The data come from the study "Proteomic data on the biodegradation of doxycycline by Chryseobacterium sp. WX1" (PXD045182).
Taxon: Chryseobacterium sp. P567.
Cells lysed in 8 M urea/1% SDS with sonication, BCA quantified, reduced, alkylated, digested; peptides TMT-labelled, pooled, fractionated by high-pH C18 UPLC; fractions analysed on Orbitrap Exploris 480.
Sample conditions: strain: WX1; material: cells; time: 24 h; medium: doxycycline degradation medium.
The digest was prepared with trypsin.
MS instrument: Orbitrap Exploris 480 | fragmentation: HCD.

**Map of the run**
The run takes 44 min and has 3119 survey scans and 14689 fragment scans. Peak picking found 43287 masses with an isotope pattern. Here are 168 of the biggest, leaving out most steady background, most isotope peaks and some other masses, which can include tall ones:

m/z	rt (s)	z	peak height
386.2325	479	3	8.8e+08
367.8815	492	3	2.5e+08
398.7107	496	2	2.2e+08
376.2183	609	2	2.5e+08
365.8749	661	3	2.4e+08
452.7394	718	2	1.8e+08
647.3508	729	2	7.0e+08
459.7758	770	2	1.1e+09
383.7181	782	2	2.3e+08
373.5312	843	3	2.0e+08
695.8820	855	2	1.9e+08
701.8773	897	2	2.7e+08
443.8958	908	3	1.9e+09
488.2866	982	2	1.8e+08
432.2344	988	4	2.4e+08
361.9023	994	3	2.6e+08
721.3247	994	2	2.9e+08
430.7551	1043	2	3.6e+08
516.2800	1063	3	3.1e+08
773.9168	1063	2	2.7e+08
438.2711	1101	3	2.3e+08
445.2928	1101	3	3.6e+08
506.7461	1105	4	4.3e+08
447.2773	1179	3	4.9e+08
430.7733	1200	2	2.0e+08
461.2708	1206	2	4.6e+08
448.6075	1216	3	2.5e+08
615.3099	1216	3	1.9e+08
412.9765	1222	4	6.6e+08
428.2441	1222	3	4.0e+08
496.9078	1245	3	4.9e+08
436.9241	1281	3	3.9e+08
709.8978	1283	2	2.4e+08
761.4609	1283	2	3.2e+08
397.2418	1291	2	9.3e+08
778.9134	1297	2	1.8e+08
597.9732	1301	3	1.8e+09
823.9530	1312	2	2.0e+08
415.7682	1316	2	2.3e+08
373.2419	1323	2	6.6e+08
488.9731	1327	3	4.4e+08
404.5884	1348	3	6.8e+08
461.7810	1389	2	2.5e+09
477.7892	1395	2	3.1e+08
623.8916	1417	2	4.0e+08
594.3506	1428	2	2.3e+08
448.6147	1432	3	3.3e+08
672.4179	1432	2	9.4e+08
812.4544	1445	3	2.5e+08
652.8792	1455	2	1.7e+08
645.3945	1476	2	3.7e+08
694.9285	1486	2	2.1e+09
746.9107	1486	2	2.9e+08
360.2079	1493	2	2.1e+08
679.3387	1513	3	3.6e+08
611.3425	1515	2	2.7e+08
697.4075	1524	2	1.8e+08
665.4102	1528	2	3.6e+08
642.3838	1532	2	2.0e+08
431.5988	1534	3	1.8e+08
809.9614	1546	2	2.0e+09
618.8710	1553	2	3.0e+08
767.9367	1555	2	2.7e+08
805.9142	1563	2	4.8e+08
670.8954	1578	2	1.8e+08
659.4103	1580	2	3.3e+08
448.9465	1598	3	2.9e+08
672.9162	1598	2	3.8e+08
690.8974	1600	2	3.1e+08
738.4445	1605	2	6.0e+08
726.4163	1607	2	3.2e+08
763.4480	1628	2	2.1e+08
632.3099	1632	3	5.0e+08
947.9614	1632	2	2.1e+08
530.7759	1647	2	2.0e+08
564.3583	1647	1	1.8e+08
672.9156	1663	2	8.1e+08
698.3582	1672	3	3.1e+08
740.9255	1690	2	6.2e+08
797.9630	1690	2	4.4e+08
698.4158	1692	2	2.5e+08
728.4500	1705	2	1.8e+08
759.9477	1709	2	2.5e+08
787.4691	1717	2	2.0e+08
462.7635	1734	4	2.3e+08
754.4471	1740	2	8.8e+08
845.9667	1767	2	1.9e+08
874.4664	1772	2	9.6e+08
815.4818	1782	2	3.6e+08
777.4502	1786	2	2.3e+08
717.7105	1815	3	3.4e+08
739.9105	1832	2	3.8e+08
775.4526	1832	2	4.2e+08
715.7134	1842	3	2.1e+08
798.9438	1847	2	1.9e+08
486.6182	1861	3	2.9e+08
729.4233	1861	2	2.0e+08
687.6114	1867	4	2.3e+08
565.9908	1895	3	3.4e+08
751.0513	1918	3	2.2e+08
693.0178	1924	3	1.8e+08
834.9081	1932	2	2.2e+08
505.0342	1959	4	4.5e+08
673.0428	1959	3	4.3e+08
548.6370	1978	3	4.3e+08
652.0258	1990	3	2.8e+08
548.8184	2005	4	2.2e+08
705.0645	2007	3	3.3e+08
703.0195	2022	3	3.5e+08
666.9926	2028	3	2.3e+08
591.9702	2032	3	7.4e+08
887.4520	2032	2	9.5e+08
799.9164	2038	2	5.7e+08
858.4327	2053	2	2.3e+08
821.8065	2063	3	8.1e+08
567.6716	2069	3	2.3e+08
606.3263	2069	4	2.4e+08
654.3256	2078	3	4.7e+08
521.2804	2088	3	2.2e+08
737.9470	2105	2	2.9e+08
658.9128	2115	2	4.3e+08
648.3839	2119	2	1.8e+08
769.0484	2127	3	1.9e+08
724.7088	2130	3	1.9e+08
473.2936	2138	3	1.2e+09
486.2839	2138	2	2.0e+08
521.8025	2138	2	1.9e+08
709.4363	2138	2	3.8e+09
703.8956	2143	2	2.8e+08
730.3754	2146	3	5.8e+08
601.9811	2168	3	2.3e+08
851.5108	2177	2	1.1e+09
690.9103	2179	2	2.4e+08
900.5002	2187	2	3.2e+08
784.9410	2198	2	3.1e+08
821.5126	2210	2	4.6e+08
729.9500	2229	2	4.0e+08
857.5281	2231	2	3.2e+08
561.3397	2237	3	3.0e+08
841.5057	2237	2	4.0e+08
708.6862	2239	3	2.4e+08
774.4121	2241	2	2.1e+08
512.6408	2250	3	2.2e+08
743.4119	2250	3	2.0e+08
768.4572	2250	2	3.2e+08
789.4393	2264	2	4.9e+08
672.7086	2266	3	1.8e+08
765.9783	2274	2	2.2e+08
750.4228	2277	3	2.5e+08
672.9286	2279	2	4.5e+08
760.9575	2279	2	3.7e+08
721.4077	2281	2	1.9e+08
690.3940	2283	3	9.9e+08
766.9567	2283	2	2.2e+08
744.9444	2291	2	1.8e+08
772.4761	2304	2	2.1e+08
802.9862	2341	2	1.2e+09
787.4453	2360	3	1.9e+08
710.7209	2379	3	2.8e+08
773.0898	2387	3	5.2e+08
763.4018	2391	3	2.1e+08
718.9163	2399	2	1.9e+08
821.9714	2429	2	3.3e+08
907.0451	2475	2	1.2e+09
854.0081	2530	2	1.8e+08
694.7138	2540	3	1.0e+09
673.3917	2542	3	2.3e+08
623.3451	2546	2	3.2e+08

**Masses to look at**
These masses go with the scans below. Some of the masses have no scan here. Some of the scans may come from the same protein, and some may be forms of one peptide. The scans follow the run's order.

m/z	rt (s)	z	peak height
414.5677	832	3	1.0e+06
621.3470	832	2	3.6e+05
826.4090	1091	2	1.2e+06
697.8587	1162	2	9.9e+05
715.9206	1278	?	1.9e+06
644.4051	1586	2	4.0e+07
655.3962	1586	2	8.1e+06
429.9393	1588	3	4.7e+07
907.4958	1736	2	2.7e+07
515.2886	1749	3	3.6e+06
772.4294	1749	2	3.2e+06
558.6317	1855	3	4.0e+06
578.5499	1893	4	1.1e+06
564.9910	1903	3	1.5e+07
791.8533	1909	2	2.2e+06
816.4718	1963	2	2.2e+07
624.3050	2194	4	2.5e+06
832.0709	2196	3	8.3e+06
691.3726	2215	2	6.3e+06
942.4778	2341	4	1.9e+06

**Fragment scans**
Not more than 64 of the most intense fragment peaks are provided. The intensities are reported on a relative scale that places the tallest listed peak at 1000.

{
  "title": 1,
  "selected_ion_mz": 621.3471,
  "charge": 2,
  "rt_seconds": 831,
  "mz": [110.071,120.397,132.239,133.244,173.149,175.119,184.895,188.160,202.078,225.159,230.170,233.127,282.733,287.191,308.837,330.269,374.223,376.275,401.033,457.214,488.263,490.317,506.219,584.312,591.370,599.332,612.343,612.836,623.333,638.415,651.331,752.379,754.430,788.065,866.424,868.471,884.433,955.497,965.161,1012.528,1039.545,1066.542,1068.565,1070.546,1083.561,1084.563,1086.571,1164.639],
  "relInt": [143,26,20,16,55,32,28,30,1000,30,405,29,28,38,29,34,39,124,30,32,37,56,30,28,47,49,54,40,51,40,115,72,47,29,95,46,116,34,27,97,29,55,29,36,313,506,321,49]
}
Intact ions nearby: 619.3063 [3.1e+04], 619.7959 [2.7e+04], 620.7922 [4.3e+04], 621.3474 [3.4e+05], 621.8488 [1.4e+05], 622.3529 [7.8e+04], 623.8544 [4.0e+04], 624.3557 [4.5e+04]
Matched peaks: {"y1": 376.28, "y2": 490.32, "y3": 591.37, "y4": 754.43, "y6": 868.47, "y7": 955.50, "b1": 287.19, "b2": 374.22, "b4": 488.26, "b5": 651.33, "b6": 752.38, "b7": 866.42, "a5": 623.33, "precursor-H2O++": 612.34, "precursor-NH3++": 612.84, "whole tag": 230.17}
Top hit: (+229.16)-GSGGYTNK(+229.16)
Confidence: 99%
Alternative assignments: none in contention
Source protein: Uncharacterized protein (EG352_11610, A0A1Z3W4I5, Chryseobacterium indologenes)

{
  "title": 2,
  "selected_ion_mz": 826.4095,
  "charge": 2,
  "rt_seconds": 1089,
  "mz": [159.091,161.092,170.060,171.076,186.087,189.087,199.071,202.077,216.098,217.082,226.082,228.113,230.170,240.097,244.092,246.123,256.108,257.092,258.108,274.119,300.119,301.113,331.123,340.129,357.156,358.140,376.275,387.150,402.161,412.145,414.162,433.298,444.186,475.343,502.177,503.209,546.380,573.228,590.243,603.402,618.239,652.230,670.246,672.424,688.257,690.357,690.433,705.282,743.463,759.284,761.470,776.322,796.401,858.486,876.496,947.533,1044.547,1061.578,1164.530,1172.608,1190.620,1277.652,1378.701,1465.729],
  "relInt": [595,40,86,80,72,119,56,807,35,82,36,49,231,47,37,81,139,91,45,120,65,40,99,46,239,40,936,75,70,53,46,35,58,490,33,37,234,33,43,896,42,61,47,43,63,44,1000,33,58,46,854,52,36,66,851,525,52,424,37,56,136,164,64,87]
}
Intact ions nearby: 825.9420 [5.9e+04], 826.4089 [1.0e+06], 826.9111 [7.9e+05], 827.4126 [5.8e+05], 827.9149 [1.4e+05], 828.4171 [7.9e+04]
Matched peaks: {"y1": 376.28, "y2": 475.34, "y3": 546.38, "y4": 603.40, "y5": 690.43, "y6": 761.47, "y7": 876.50, "y8": 947.53, "y9": 1061.58, "y10": 1190.62, "y11": 1277.65, "y12": 1378.70, "y13": 1465.73, "b2": 274.12, "b6": 705.28, "b7": 776.32, "y5-H2O": 672.42, "y6-H2O": 743.46, "y7-H2O": 858.49, "y9-NH3": 1044.55, "y10-H2O": 1172.61, "b2-H2O": 256.11, "b3-H2O": 357.16, "b4-H2O": 444.19, "b5-H2O": 573.23, "b6-NH3": 688.26, "a2": 246.12, "int. ST-CO": 161.09, "int. ST-H2O": 171.08, "int. NA": 186.09, "int. ST": 189.09, "int. SE-H2O": 199.07, "int. ASG": 216.10, "int. SE": 217.08, "int. EN-H2O": 226.08, "int. EN": 244.09, "int. ADA": 258.11, "int. NAD": 301.11, "int. SEN": 331.12, "int. SENA": 402.16, "imm W": 159.09, "whole tag": 230.17}
Top hit: WSTSENADASGAVK(+229.16)
Confidence: 99%
Alternative assignments: none in contention
Source protein: Uncharacterized protein (EU348_03895, A0A411DJ26, Chryseobacterium indologenes)

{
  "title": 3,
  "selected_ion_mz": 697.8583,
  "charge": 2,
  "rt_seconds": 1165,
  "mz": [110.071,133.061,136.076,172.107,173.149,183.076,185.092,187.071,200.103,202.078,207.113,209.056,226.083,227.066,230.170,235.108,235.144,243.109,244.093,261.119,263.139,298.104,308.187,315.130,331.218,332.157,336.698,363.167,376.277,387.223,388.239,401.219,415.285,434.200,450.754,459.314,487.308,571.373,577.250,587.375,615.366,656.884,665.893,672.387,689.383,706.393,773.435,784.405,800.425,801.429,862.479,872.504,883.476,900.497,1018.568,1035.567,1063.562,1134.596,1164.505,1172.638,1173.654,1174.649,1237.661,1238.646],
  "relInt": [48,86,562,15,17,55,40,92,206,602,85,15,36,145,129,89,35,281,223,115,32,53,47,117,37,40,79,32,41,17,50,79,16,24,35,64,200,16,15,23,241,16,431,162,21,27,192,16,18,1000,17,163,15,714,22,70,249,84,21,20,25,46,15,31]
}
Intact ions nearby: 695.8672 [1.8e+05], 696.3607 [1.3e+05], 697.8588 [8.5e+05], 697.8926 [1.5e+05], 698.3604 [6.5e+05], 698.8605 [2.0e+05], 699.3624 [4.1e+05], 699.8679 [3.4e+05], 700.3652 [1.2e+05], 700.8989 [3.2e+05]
Matched peaks: {"y1": 133.06, "y2": 261.12, "y3": 332.16, "b1": 331.22, "b2": 388.24, "b3": 487.31, "b4": 615.37, "b5": 672.39, "b6": 801.43, "b7": 900.50, "b8": 1063.56, "b9": 1134.60, "y2-H2O": 243.11, "y2-NH3": 244.09, "y3-NH3": 315.13, "b6-NH3": 784.41, "b7-NH3": 883.48, "a3": 459.31, "a4": 587.38, "a6": 773.44, "a7": 872.50, "a8": 1035.57, "int. AQ-CO": 172.11, "int. GE": 187.07, "int. AQ": 200.10, "int. YA-CO": 207.11, "int. YA": 235.11, "int. VY-CO": 235.14, "int. VY": 263.14, "int. YAQ": 363.17, "imm Y": 136.08, "whole tag": 230.17}
Top hit: (+229.16)-TGVQGEVYAQN
Confidence: 99%
Alternative assignments: none in contention
Source protein: Transporter (EU348_12580, A0A411DNV3, Chryseobacterium indologenes)

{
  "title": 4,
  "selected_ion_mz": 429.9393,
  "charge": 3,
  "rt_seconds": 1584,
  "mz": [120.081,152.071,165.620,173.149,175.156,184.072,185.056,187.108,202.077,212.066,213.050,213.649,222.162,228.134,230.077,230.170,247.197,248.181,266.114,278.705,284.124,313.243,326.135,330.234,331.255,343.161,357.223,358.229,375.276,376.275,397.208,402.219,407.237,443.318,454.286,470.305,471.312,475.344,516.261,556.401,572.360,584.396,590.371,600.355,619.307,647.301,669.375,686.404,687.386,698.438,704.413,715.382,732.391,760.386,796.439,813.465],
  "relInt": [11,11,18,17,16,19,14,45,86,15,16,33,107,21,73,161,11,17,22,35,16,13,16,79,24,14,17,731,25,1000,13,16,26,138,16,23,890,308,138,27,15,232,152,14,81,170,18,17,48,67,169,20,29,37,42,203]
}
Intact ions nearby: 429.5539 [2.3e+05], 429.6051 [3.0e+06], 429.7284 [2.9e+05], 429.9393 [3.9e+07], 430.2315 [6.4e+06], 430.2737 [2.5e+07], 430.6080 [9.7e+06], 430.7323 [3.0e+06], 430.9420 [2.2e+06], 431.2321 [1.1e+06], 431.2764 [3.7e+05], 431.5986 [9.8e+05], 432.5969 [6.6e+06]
Matched peaks: {"y1": 376.28, "y2": 475.34, "y3": 590.37, "y4": 704.41, "b1": 358.23, "b2": 471.31, "b3": 584.40, "b4": 698.44, "b5": 813.47, "y3-H2O": 572.36, "y4-H2O": 686.40, "y4-NH3": 687.39, "b2-NH3": 454.29, "b5-NH3": 796.44, "a1": 330.23, "a2": 443.32, "a3": 556.40, "int. IN": 228.13, "int. ND": 230.08, "int. IND": 343.16, "whole tag": 230.17}
Top hit: (+229.16)-QIINDVK(+229.16)
Confidence: 99%
Alternative assignments: none in contention
Source protein: Uncharacterized protein (EG352_11610, A0A1Z3W4I5, Chryseobacterium indologenes)

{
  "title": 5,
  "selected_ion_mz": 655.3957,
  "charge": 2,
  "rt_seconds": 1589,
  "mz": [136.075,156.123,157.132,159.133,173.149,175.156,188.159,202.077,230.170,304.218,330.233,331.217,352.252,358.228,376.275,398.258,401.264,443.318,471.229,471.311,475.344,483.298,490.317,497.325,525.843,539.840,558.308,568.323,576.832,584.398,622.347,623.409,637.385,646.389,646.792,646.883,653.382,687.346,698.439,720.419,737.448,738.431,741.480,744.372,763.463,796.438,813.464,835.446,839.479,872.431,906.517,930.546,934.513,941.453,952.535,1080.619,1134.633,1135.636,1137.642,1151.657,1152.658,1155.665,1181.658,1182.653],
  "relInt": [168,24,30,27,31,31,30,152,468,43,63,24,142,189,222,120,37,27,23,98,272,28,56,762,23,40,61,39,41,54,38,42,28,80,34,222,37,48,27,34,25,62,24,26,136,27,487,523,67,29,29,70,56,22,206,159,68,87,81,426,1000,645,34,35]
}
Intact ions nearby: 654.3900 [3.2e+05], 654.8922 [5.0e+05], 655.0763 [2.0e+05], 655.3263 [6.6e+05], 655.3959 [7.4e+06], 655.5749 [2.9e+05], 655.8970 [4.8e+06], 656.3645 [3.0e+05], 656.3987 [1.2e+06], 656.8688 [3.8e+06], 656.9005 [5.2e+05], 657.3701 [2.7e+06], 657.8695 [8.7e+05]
Relative to scan 4, the neutral mass is about 21.98 Da heavier. Shared peaks include scan 4's b1, b2, b3, b4, y1 and y2. Moved by the same mass: scan 4's b5 to 835.45.
Matched peaks: {"y1": 376.28, "y2": 475.34, "y5": 839.48, "b1": 358.23, "b2": 471.31, "b3": 584.40, "b4": 698.44, "b5": 835.45, "b6": 934.51, "a1": 330.23, "a2": 443.32, "a6": 906.52, "precursor-H2O++": 646.39, "precursor-NH3++": 646.88, "whole tag": 230.17}
Top hit: (+229.16)-QIINDVK(+229.16) plus a sodium ion in place of a proton (+21.982 Da), site not determined
Confidence: 90%
Alternative assignments: none in contention
Source protein: Uncharacterized protein (EG352_11610, A0A1Z3W4I5, Chryseobacterium indologenes)

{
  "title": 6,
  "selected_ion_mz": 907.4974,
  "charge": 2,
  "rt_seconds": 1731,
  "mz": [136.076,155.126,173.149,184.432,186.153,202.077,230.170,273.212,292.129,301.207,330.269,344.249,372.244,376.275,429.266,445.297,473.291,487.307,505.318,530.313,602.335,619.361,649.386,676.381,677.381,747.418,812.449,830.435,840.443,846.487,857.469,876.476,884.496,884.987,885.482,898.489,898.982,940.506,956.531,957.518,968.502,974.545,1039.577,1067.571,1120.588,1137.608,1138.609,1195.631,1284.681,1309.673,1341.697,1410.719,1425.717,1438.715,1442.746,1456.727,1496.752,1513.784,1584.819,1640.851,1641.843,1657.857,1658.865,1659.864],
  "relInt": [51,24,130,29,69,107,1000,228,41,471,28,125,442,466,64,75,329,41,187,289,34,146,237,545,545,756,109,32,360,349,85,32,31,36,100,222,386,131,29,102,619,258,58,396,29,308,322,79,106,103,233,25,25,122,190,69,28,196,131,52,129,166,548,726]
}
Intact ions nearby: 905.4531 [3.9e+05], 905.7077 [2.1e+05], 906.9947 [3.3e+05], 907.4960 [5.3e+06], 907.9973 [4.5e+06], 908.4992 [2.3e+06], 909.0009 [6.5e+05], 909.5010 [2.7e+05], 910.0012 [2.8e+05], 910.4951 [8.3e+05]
Matched peaks: {"y1": 376.28, "y2": 505.32, "y3": 619.36, "y4": 676.38, "y5": 747.42, "y6": 846.49, "y7": 974.55, "y8": 1137.61, "y9": 1284.68, "y10": 1341.70, "y11": 1442.75, "y12": 1513.78, "b1": 301.21, "b2": 372.24, "b3": 473.29, "b4": 530.31, "b5": 677.38, "b6": 840.44, "b7": 968.50, "b8": 1067.57, "b9": 1138.61, "b10": 1195.63, "b11": 1309.67, "b12": 1438.72, "y2-H2O": 487.31, "y3-NH3": 602.34, "y7-H2O": 956.53, "y7-NH3": 957.52, "y11-NH3": 1425.72, "y12-NH3": 1496.75, "b9-H2O": 1120.59, "a1": 273.21, "a2": 344.25, "a3": 445.30, "a5": 649.39, "a6": 812.45, "a7": 940.51, "a8": 1039.58, "a12": 1410.72, "precursor-H2O++": 898.49, "precursor-NH3++": 898.98, "int. YQ": 292.13, "imm Y": 136.08, "whole tag": 230.17}
Top hit: (+229.16)-AATGFYQVAGNEK(+229.16)
Confidence: 99%
Alternative assignments: none in contention
Source protein: Transporter (EU348_12580, A0A411DNV3, Chryseobacterium indologenes)

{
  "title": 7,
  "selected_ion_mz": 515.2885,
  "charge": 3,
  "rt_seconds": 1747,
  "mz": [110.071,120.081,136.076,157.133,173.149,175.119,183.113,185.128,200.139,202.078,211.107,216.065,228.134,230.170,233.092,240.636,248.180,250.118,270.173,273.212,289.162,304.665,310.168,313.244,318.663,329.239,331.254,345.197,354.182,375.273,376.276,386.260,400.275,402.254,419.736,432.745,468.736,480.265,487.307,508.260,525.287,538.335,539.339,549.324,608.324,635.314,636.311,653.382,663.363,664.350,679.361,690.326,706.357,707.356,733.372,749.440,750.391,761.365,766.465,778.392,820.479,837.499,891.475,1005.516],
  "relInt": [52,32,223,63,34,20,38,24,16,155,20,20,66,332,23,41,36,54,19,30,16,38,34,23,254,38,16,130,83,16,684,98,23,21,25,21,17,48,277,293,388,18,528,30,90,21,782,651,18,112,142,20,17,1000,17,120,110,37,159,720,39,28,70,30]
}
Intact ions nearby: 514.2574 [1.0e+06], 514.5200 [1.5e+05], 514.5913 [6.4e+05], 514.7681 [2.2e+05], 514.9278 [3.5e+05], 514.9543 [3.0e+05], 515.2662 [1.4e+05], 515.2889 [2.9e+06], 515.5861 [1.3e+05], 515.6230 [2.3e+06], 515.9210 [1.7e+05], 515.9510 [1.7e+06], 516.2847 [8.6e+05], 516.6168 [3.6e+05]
Matched peaks: {"y1": 376.28, "y2": 539.34, "y2++": 270.17, "y3": 653.38, "y4": 766.47, "y5": 837.50, "b1": 345.20, "b2": 508.26, "b4": 707.36, "b5": 778.39, "b6": 891.48, "b7": 1005.52, "y4-NH3": 749.44, "y5-NH3": 820.48, "b4-NH3": 690.33, "b5-NH3": 761.37, "a2": 480.27, "a3": 608.32, "a4": 679.36, "int. AL-CO": 157.13, "int. AL": 185.13, "int. LN-CO": 200.14, "int. LN": 228.13, "imm Y": 136.08, "whole tag": 230.17}
Top hit: (+229.16)-DYQAALNYK(+229.16)
Confidence: 99%
Alternative assignments: none in contention
Source protein: Transporter (EU348_12580, A0A411DNV3, Chryseobacterium indologenes)

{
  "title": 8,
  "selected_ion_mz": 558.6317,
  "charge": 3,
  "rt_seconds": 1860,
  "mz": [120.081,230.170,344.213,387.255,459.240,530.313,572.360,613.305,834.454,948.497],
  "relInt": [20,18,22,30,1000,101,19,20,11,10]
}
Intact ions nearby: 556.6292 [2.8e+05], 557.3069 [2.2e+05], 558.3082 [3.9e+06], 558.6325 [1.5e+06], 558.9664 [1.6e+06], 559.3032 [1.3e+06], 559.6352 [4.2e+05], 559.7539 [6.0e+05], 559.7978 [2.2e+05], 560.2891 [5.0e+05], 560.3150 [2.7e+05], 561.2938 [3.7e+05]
Matched peaks: {"y5": 613.31, "b3": 572.36, "b5": 834.45, "b6": 948.50, "imm F": 120.08, "whole tag": 230.17}
Top hit: (+229.16)-TQLFDNLAETHR
Confidence: 90%
Alternative assignments: none in contention
Source protein: Glycosyl hydrolase (EG352_01755, A0AAD1DXK9, Chryseobacterium indologenes)

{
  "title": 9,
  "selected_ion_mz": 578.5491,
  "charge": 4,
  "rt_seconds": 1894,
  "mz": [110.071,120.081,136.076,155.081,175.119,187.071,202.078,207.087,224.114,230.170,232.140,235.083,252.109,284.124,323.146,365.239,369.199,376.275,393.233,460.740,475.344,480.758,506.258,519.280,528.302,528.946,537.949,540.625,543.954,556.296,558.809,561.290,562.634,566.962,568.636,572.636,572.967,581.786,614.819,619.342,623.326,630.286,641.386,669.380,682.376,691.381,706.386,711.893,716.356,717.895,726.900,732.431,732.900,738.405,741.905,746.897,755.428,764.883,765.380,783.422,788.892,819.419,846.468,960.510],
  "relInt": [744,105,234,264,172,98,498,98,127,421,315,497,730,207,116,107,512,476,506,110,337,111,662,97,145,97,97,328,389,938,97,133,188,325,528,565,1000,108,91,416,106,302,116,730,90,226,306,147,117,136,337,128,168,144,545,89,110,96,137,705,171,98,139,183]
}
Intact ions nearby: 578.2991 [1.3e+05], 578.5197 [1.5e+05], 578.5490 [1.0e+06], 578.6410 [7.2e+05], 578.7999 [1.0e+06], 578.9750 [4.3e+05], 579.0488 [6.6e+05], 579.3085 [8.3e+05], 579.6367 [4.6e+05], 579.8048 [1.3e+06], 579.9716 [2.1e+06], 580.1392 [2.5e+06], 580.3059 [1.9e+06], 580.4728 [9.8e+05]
Matched peaks: {"y1": 175.12, "y2": 232.14, "y3": 369.20, "y4": 506.26, "y5": 619.34, "y6": 732.43, "y7": 846.47, "y8": 960.51, "y8++": 480.76, "y10++": 558.81, "y11++": 623.33, "y13++": 716.36, "y14++": 764.88, "b1": 393.23, "b2": 556.30, "b3": 669.38, "b4": 783.42, "a1": 365.24, "a2": 528.30, "a3": 641.39, "a4": 755.43, "int. PG": 155.08, "int. GE": 187.07, "int. PGE": 284.12, "imm H": 110.07, "imm Y": 136.08, "whole tag": 230.17, "y14++ 13C": 765.38}
Top hit: (+229.16)-YYLNPGEQ(+0.98)GVNNLLHHGR
Confidence: 95%
Alternative assignments: none in contention
Source protein: Uncharacterized protein (EG352_11610, A0A1Z3W4I5, Chryseobacterium indologenes)

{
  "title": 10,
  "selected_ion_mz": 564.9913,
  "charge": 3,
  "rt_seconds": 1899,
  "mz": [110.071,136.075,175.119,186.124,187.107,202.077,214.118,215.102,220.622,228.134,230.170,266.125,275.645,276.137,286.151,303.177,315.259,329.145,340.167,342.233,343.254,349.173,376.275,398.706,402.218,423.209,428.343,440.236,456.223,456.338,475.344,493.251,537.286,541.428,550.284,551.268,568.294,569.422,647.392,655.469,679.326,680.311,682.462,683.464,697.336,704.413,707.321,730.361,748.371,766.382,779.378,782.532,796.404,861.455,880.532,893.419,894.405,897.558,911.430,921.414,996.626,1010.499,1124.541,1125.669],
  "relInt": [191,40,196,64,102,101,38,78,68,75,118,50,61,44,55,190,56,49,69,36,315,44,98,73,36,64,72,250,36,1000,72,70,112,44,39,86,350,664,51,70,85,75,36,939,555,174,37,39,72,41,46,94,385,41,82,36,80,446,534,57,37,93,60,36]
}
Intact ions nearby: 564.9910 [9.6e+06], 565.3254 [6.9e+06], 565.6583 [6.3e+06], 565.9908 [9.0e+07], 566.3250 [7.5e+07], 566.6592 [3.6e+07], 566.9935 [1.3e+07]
Matched peaks: {"y1": 175.12, "y2": 303.18, "y3": 440.24, "y3++": 220.62, "y4": 568.29, "y5": 697.34, "y5++": 349.17, "y6": 796.40, "y6++": 398.71, "y7": 911.43, "y7++": 456.22, "y8": 1010.50, "y9": 1124.54, "b1": 343.25, "b2": 456.34, "b3": 569.42, "b4": 683.46, "b5": 782.53, "b6": 897.56, "b7": 996.63, "b8": 1125.67, "y2-NH3": 286.15, "y3-NH3": 423.21, "y4-H2O": 550.28, "y4-NH3": 551.27, "y4-NH3++": 276.14, "y5-H2O": 679.33, "y5-NH3": 680.31, "y5-H2O++": 340.17, "y6-NH3": 779.38, "y7-H2O": 893.42, "y7-NH3": 894.41, "b6-NH3": 880.53, "a1": 315.26, "a2": 428.34, "a3": 541.43, "a4": 655.47, "int. NV-CO": 186.12, "int. VD-CO": 187.11, "int. NV": 214.12, "int. VD": 215.10, "int. IN": 228.13, "int. QH": 266.13, "int. NVD": 329.15, "imm H": 110.07, "whole tag": 230.17}
Top hit: (+229.16)-LIINVDVEQHQR
Confidence: 99%
Alternative assignments: none in contention
Source protein: histidine kinase (EU348_01795, A0A411DHV0, Chryseobacterium indologenes)

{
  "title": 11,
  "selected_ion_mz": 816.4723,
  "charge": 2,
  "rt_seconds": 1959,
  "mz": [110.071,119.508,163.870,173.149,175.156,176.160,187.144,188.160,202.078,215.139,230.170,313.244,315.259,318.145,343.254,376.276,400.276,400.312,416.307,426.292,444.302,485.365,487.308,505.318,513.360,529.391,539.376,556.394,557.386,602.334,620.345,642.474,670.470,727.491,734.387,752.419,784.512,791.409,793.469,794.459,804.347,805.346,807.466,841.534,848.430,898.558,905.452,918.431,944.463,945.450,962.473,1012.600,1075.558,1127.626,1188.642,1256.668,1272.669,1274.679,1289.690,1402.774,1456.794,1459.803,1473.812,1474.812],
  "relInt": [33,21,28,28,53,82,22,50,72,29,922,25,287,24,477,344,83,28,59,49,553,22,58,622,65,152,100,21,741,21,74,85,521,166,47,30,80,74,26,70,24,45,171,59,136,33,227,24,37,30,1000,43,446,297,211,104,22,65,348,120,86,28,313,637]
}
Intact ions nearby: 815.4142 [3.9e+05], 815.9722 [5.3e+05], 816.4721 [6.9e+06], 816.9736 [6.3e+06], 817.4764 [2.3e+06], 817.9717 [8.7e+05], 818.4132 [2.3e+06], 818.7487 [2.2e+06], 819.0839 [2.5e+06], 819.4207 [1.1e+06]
Matched peaks: {"y1": 376.28, "y2": 505.32, "y3": 620.35, "y4": 734.39, "y5": 791.41, "y6": 848.43, "y7": 905.45, "y8": 962.47, "y9": 1075.56, "y10": 1188.64, "y11": 1289.69, "b1": 343.25, "b2": 444.30, "b3": 557.39, "b4": 670.47, "b5": 727.49, "b6": 784.51, "b7": 841.53, "b8": 898.56, "b9": 1012.60, "b10": 1127.63, "b11": 1256.67, "y2-H2O": 487.31, "y3-H2O": 602.33, "y8-H2O": 944.46, "y8-NH3": 945.45, "y11-NH3": 1272.67, "b2-H2O": 426.29, "b3-H2O": 539.38, "a1": 315.26, "a2": 416.31, "a3": 529.39, "a4": 642.47, "precursor-H2O++": 807.47, "int. TL-CO": 187.14, "int. TL": 215.14, "whole tag": 230.17}
Top hit: (+229.16)-LTLIGGGGNDEK(+229.16)
Confidence: 99%
Alternative assignments: none in contention
Source protein: Glycosyltransferase (EU348_16715, A0A411DQY0, Chryseobacterium indologenes)

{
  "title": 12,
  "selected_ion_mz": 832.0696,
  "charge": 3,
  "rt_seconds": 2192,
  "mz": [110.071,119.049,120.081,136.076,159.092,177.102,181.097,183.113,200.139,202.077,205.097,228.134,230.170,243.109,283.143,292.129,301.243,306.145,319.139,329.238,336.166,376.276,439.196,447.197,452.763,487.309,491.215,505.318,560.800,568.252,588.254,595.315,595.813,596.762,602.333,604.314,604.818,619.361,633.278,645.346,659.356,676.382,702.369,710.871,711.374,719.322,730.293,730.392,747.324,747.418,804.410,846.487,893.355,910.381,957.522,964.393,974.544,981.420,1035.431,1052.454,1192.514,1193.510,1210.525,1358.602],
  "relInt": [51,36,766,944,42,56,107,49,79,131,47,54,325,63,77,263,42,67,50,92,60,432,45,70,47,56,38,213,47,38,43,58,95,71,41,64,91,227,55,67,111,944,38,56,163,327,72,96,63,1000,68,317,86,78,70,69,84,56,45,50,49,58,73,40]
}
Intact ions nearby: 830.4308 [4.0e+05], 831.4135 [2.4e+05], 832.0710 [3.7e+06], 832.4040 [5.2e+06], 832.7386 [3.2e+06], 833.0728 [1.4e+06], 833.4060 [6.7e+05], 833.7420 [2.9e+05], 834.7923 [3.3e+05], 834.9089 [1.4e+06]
Compared with scan 6, this peptide measures about 680.21 Da heavier. The peaks in common include scan 6's y1, y2, y3, y4, y5, y6 and y7. Moved by the same mass: scan 6's b1 to 981.42 (b8 here), b2 to 1052.45 (b9 here), b4 to 1210.53 (b11 here).
Matched peaks: {"y1": 376.28, "y2": 505.32, "y3": 619.36, "y4": 676.38, "y5": 747.42, "y6": 846.49, "y7": 974.54, "b2": 205.10, "b3": 319.14, "b4": 447.20, "b5": 633.28, "b6": 747.32, "b7": 910.38, "b8": 981.42, "b9": 1052.45, "b11": 1210.53, "y2-H2O": 487.31, "y3-NH3": 602.33, "y4-NH3": 659.36, "y5-NH3": 730.39, "y7-NH3": 957.52, "y8-NH3++": 560.80, "b6-NH3": 730.29, "b7-NH3": 893.36, "b8-NH3": 964.39, "b9-NH3": 1035.43, "b11-H2O": 1192.51, "b11-NH3": 1193.51, "a2": 177.10, "a6": 719.32, "int. QV-CO": 200.14, "int. QV": 228.13, "int. NQ": 243.11, "int. YQ": 292.13, "int. YAA": 306.15, "int. FYQ": 439.20, "imm F": 120.08, "imm Y": 136.08, "imm W": 159.09, "whole tag": 230.17}
Top hit: FGNQWNYAATGFYQVAGNEK(+229.16)
Confidence: 99%
Alternative assignments: none in contention
Source protein: Transporter (EU348_12580, A0A411DNV3, Chryseobacterium indologenes)

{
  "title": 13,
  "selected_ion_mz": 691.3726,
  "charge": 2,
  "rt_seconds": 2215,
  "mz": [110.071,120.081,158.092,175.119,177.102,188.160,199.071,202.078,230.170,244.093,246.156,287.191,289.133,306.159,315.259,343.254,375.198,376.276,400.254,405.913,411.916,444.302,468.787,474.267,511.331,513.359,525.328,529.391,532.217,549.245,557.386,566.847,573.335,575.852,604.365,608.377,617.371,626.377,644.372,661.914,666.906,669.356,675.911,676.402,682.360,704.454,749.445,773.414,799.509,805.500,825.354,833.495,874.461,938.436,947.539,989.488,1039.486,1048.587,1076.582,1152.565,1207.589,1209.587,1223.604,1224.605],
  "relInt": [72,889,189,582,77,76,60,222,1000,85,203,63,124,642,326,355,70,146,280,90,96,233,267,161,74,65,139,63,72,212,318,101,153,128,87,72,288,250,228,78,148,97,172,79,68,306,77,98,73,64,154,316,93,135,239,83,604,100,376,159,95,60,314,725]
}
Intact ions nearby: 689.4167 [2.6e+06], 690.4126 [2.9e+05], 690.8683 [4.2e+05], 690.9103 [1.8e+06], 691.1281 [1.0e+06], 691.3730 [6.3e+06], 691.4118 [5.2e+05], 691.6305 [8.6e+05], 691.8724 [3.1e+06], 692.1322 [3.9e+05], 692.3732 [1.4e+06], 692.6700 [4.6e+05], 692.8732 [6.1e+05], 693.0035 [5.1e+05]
Matched peaks: {"y1": 175.12, "y2": 306.16, "y4": 549.25, "y6": 825.35, "y7": 938.44, "y8": 1039.49, "b1": 343.25, "b2": 444.30, "b3": 557.39, "b4": 704.45, "b5": 833.50, "b6": 947.54, "b7": 1076.58, "y1-NH3": 158.09, "y2-NH3": 289.13, "y4-NH3": 532.22, "a1": 315.26, "a3": 529.39, "a5": 805.50, "a7": 1048.59, "precursor-H2O++": 682.36, "int. EN": 244.09, "imm F": 120.08, "whole tag": 230.17}
Top hit: (+229.16)-ITLFENEMR
Confidence: 99%
Alternative assignments: none in contention
Source protein: histidine kinase (EU348_01795, A0A411DHV0, Chryseobacterium indologenes)

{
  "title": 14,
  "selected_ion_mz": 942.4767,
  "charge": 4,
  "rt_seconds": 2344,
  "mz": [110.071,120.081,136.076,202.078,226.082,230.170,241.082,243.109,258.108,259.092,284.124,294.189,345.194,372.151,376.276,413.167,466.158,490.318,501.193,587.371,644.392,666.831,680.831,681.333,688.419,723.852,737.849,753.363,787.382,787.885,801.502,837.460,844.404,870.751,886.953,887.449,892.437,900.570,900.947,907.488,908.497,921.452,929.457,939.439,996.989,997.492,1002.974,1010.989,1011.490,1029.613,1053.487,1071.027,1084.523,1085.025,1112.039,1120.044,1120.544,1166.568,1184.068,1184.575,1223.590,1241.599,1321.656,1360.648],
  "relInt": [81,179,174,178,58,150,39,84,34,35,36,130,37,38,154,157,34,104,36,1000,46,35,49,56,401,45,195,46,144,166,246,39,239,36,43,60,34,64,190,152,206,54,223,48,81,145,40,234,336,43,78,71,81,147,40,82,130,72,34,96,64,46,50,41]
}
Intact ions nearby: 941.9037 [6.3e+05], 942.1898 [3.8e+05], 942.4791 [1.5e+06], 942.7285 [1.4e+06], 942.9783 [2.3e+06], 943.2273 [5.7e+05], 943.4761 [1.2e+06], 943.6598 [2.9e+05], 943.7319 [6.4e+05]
Matched peaks: {"y1": 376.28, "y2": 490.32, "y3": 587.37, "y3++": 294.19, "y4": 688.42, "y5": 801.50, "y6": 900.57, "y7": 1029.61, "b1": 345.19, "b5": 753.36, "b6": 939.44, "b7": 1053.49, "b8": 1166.57, "b9": 1223.59, "b10": 1360.65, "b10++": 680.83, "b11++": 737.85, "b12++": 787.38, "b13++": 844.40, "b14++": 900.95, "b15++": 929.46, "b16++": 1010.99, "b17++": 1084.52, "b18++": 1120.04, "b19++": 1184.07, "b14-NH3++": 892.44, "int. EE-H2O": 241.08, "int. QN": 243.11, "int. QE": 258.11, "int. EE": 259.09, "int. NQE": 372.15, "int. NQEE": 501.19, "imm H": 110.07, "imm F": 120.08, "imm Y": 136.08, "whole tag": 230.17, "b10++ 13C": 681.33, "b12++ 13C": 787.89, "b16++ 13C": 1011.49, "b17++ 13C": 1085.03, "b18++ 13C": 1120.54}
Top hit: (+229.16)-DYSGTWNLGHNVNIGYFAQNQEEVLTPNK(+229.16)
Confidence: 99%
Alternative assignments: none in contention
Source protein: Probable ATP-binding protein YbiT (EU348_05600, A0A411DJZ8, Chryseobacterium indologenes)

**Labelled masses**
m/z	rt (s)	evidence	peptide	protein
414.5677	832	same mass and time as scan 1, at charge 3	(+229.16)-GSGGYTNK(+229.16)	Uncharacterized protein (A0A1Z3W4I5)
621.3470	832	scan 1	(+229.16)-GSGGYTNK(+229.16)	Uncharacterized protein (A0A1Z3W4I5)
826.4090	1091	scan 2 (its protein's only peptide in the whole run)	WSTSENADASGAVK(+229.16)	Uncharacterized protein (A0A411DJ26) (rests on one peptide)
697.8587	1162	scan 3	(+229.16)-TGVQGEVYAQN	Transporter (A0A411DNV3)
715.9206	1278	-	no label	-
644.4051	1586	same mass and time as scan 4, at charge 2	(+229.16)-QIINDVK(+229.16)	Uncharacterized protein (A0A1Z3W4I5)
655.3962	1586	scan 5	(+229.16)-QIINDVK(+229.16) with a sodium ion in place of a proton (+21.982 Da); the site is not settled	Uncharacterized protein (A0A1Z3W4I5)
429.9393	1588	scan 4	(+229.16)-QIINDVK(+229.16)	Uncharacterized protein (A0A1Z3W4I5)
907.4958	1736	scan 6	(+229.16)-AATGFYQVAGNEK(+229.16)	Transporter (A0A411DNV3)
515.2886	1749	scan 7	(+229.16)-DYQAALNYK(+229.16)	Transporter (A0A411DNV3)
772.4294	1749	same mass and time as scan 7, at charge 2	(+229.16)-DYQAALNYK(+229.16)	Transporter (A0A411DNV3)
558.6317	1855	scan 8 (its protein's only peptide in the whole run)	(+229.16)-TQLFDNLAETHR	Glycosyl hydrolase (A0AAD1DXK9) (rests on one peptide)
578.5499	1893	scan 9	(+229.16)-YYLNPGEQ(+0.98)GVNNLLHHGR	Uncharacterized protein (A0A1Z3W4I5)
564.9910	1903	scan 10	(+229.16)-LIINVDVEQHQR	histidine kinase (A0A411DHV0)
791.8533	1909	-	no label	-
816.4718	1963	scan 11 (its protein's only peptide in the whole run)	(+229.16)-LTLIGGGGNDEK(+229.16)	Glycosyltransferase (A0A411DQY0) (rests on one peptide)
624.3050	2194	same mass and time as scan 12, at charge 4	FGNQWNYAATGFYQVAGNEK(+229.16)	Transporter (A0A411DNV3)
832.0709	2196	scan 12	FGNQWNYAATGFYQVAGNEK(+229.16)	Transporter (A0A411DNV3)
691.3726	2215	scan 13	(+229.16)-ITLFENEMR	histidine kinase (A0A411DHV0)
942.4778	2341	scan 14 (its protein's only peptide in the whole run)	(+229.16)-DYSGTWNLGHNVNIGYFAQNQEEVLTPNK(+229.16)	Probable ATP-binding protein YbiT (A0A411DJZ8) (rests on one peptide)

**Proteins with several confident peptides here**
- Scans 1, 4, 5 and 9: 3 peptides of Uncharacterized protein (EG352_11610, A0A1Z3W4I5, Chryseobacterium indologenes). These scans cover residues 93-110, 165-172 and 190-196 of its 196 residues.
- Scans 3, 6, 7 and 12: 4 peptides of Transporter (EU348_12580, A0A411DNV3, Chryseobacterium indologenes). These scans cover residues 184-192, 218-237 and 244-254 of its 315 residues.
- Scans 10 and 13: 2 peptides of histidine kinase (EU348_01795, A0A411DHV0, Chryseobacterium indologenes). These scans cover residues 222-230 and 402-413 of its 484 residues.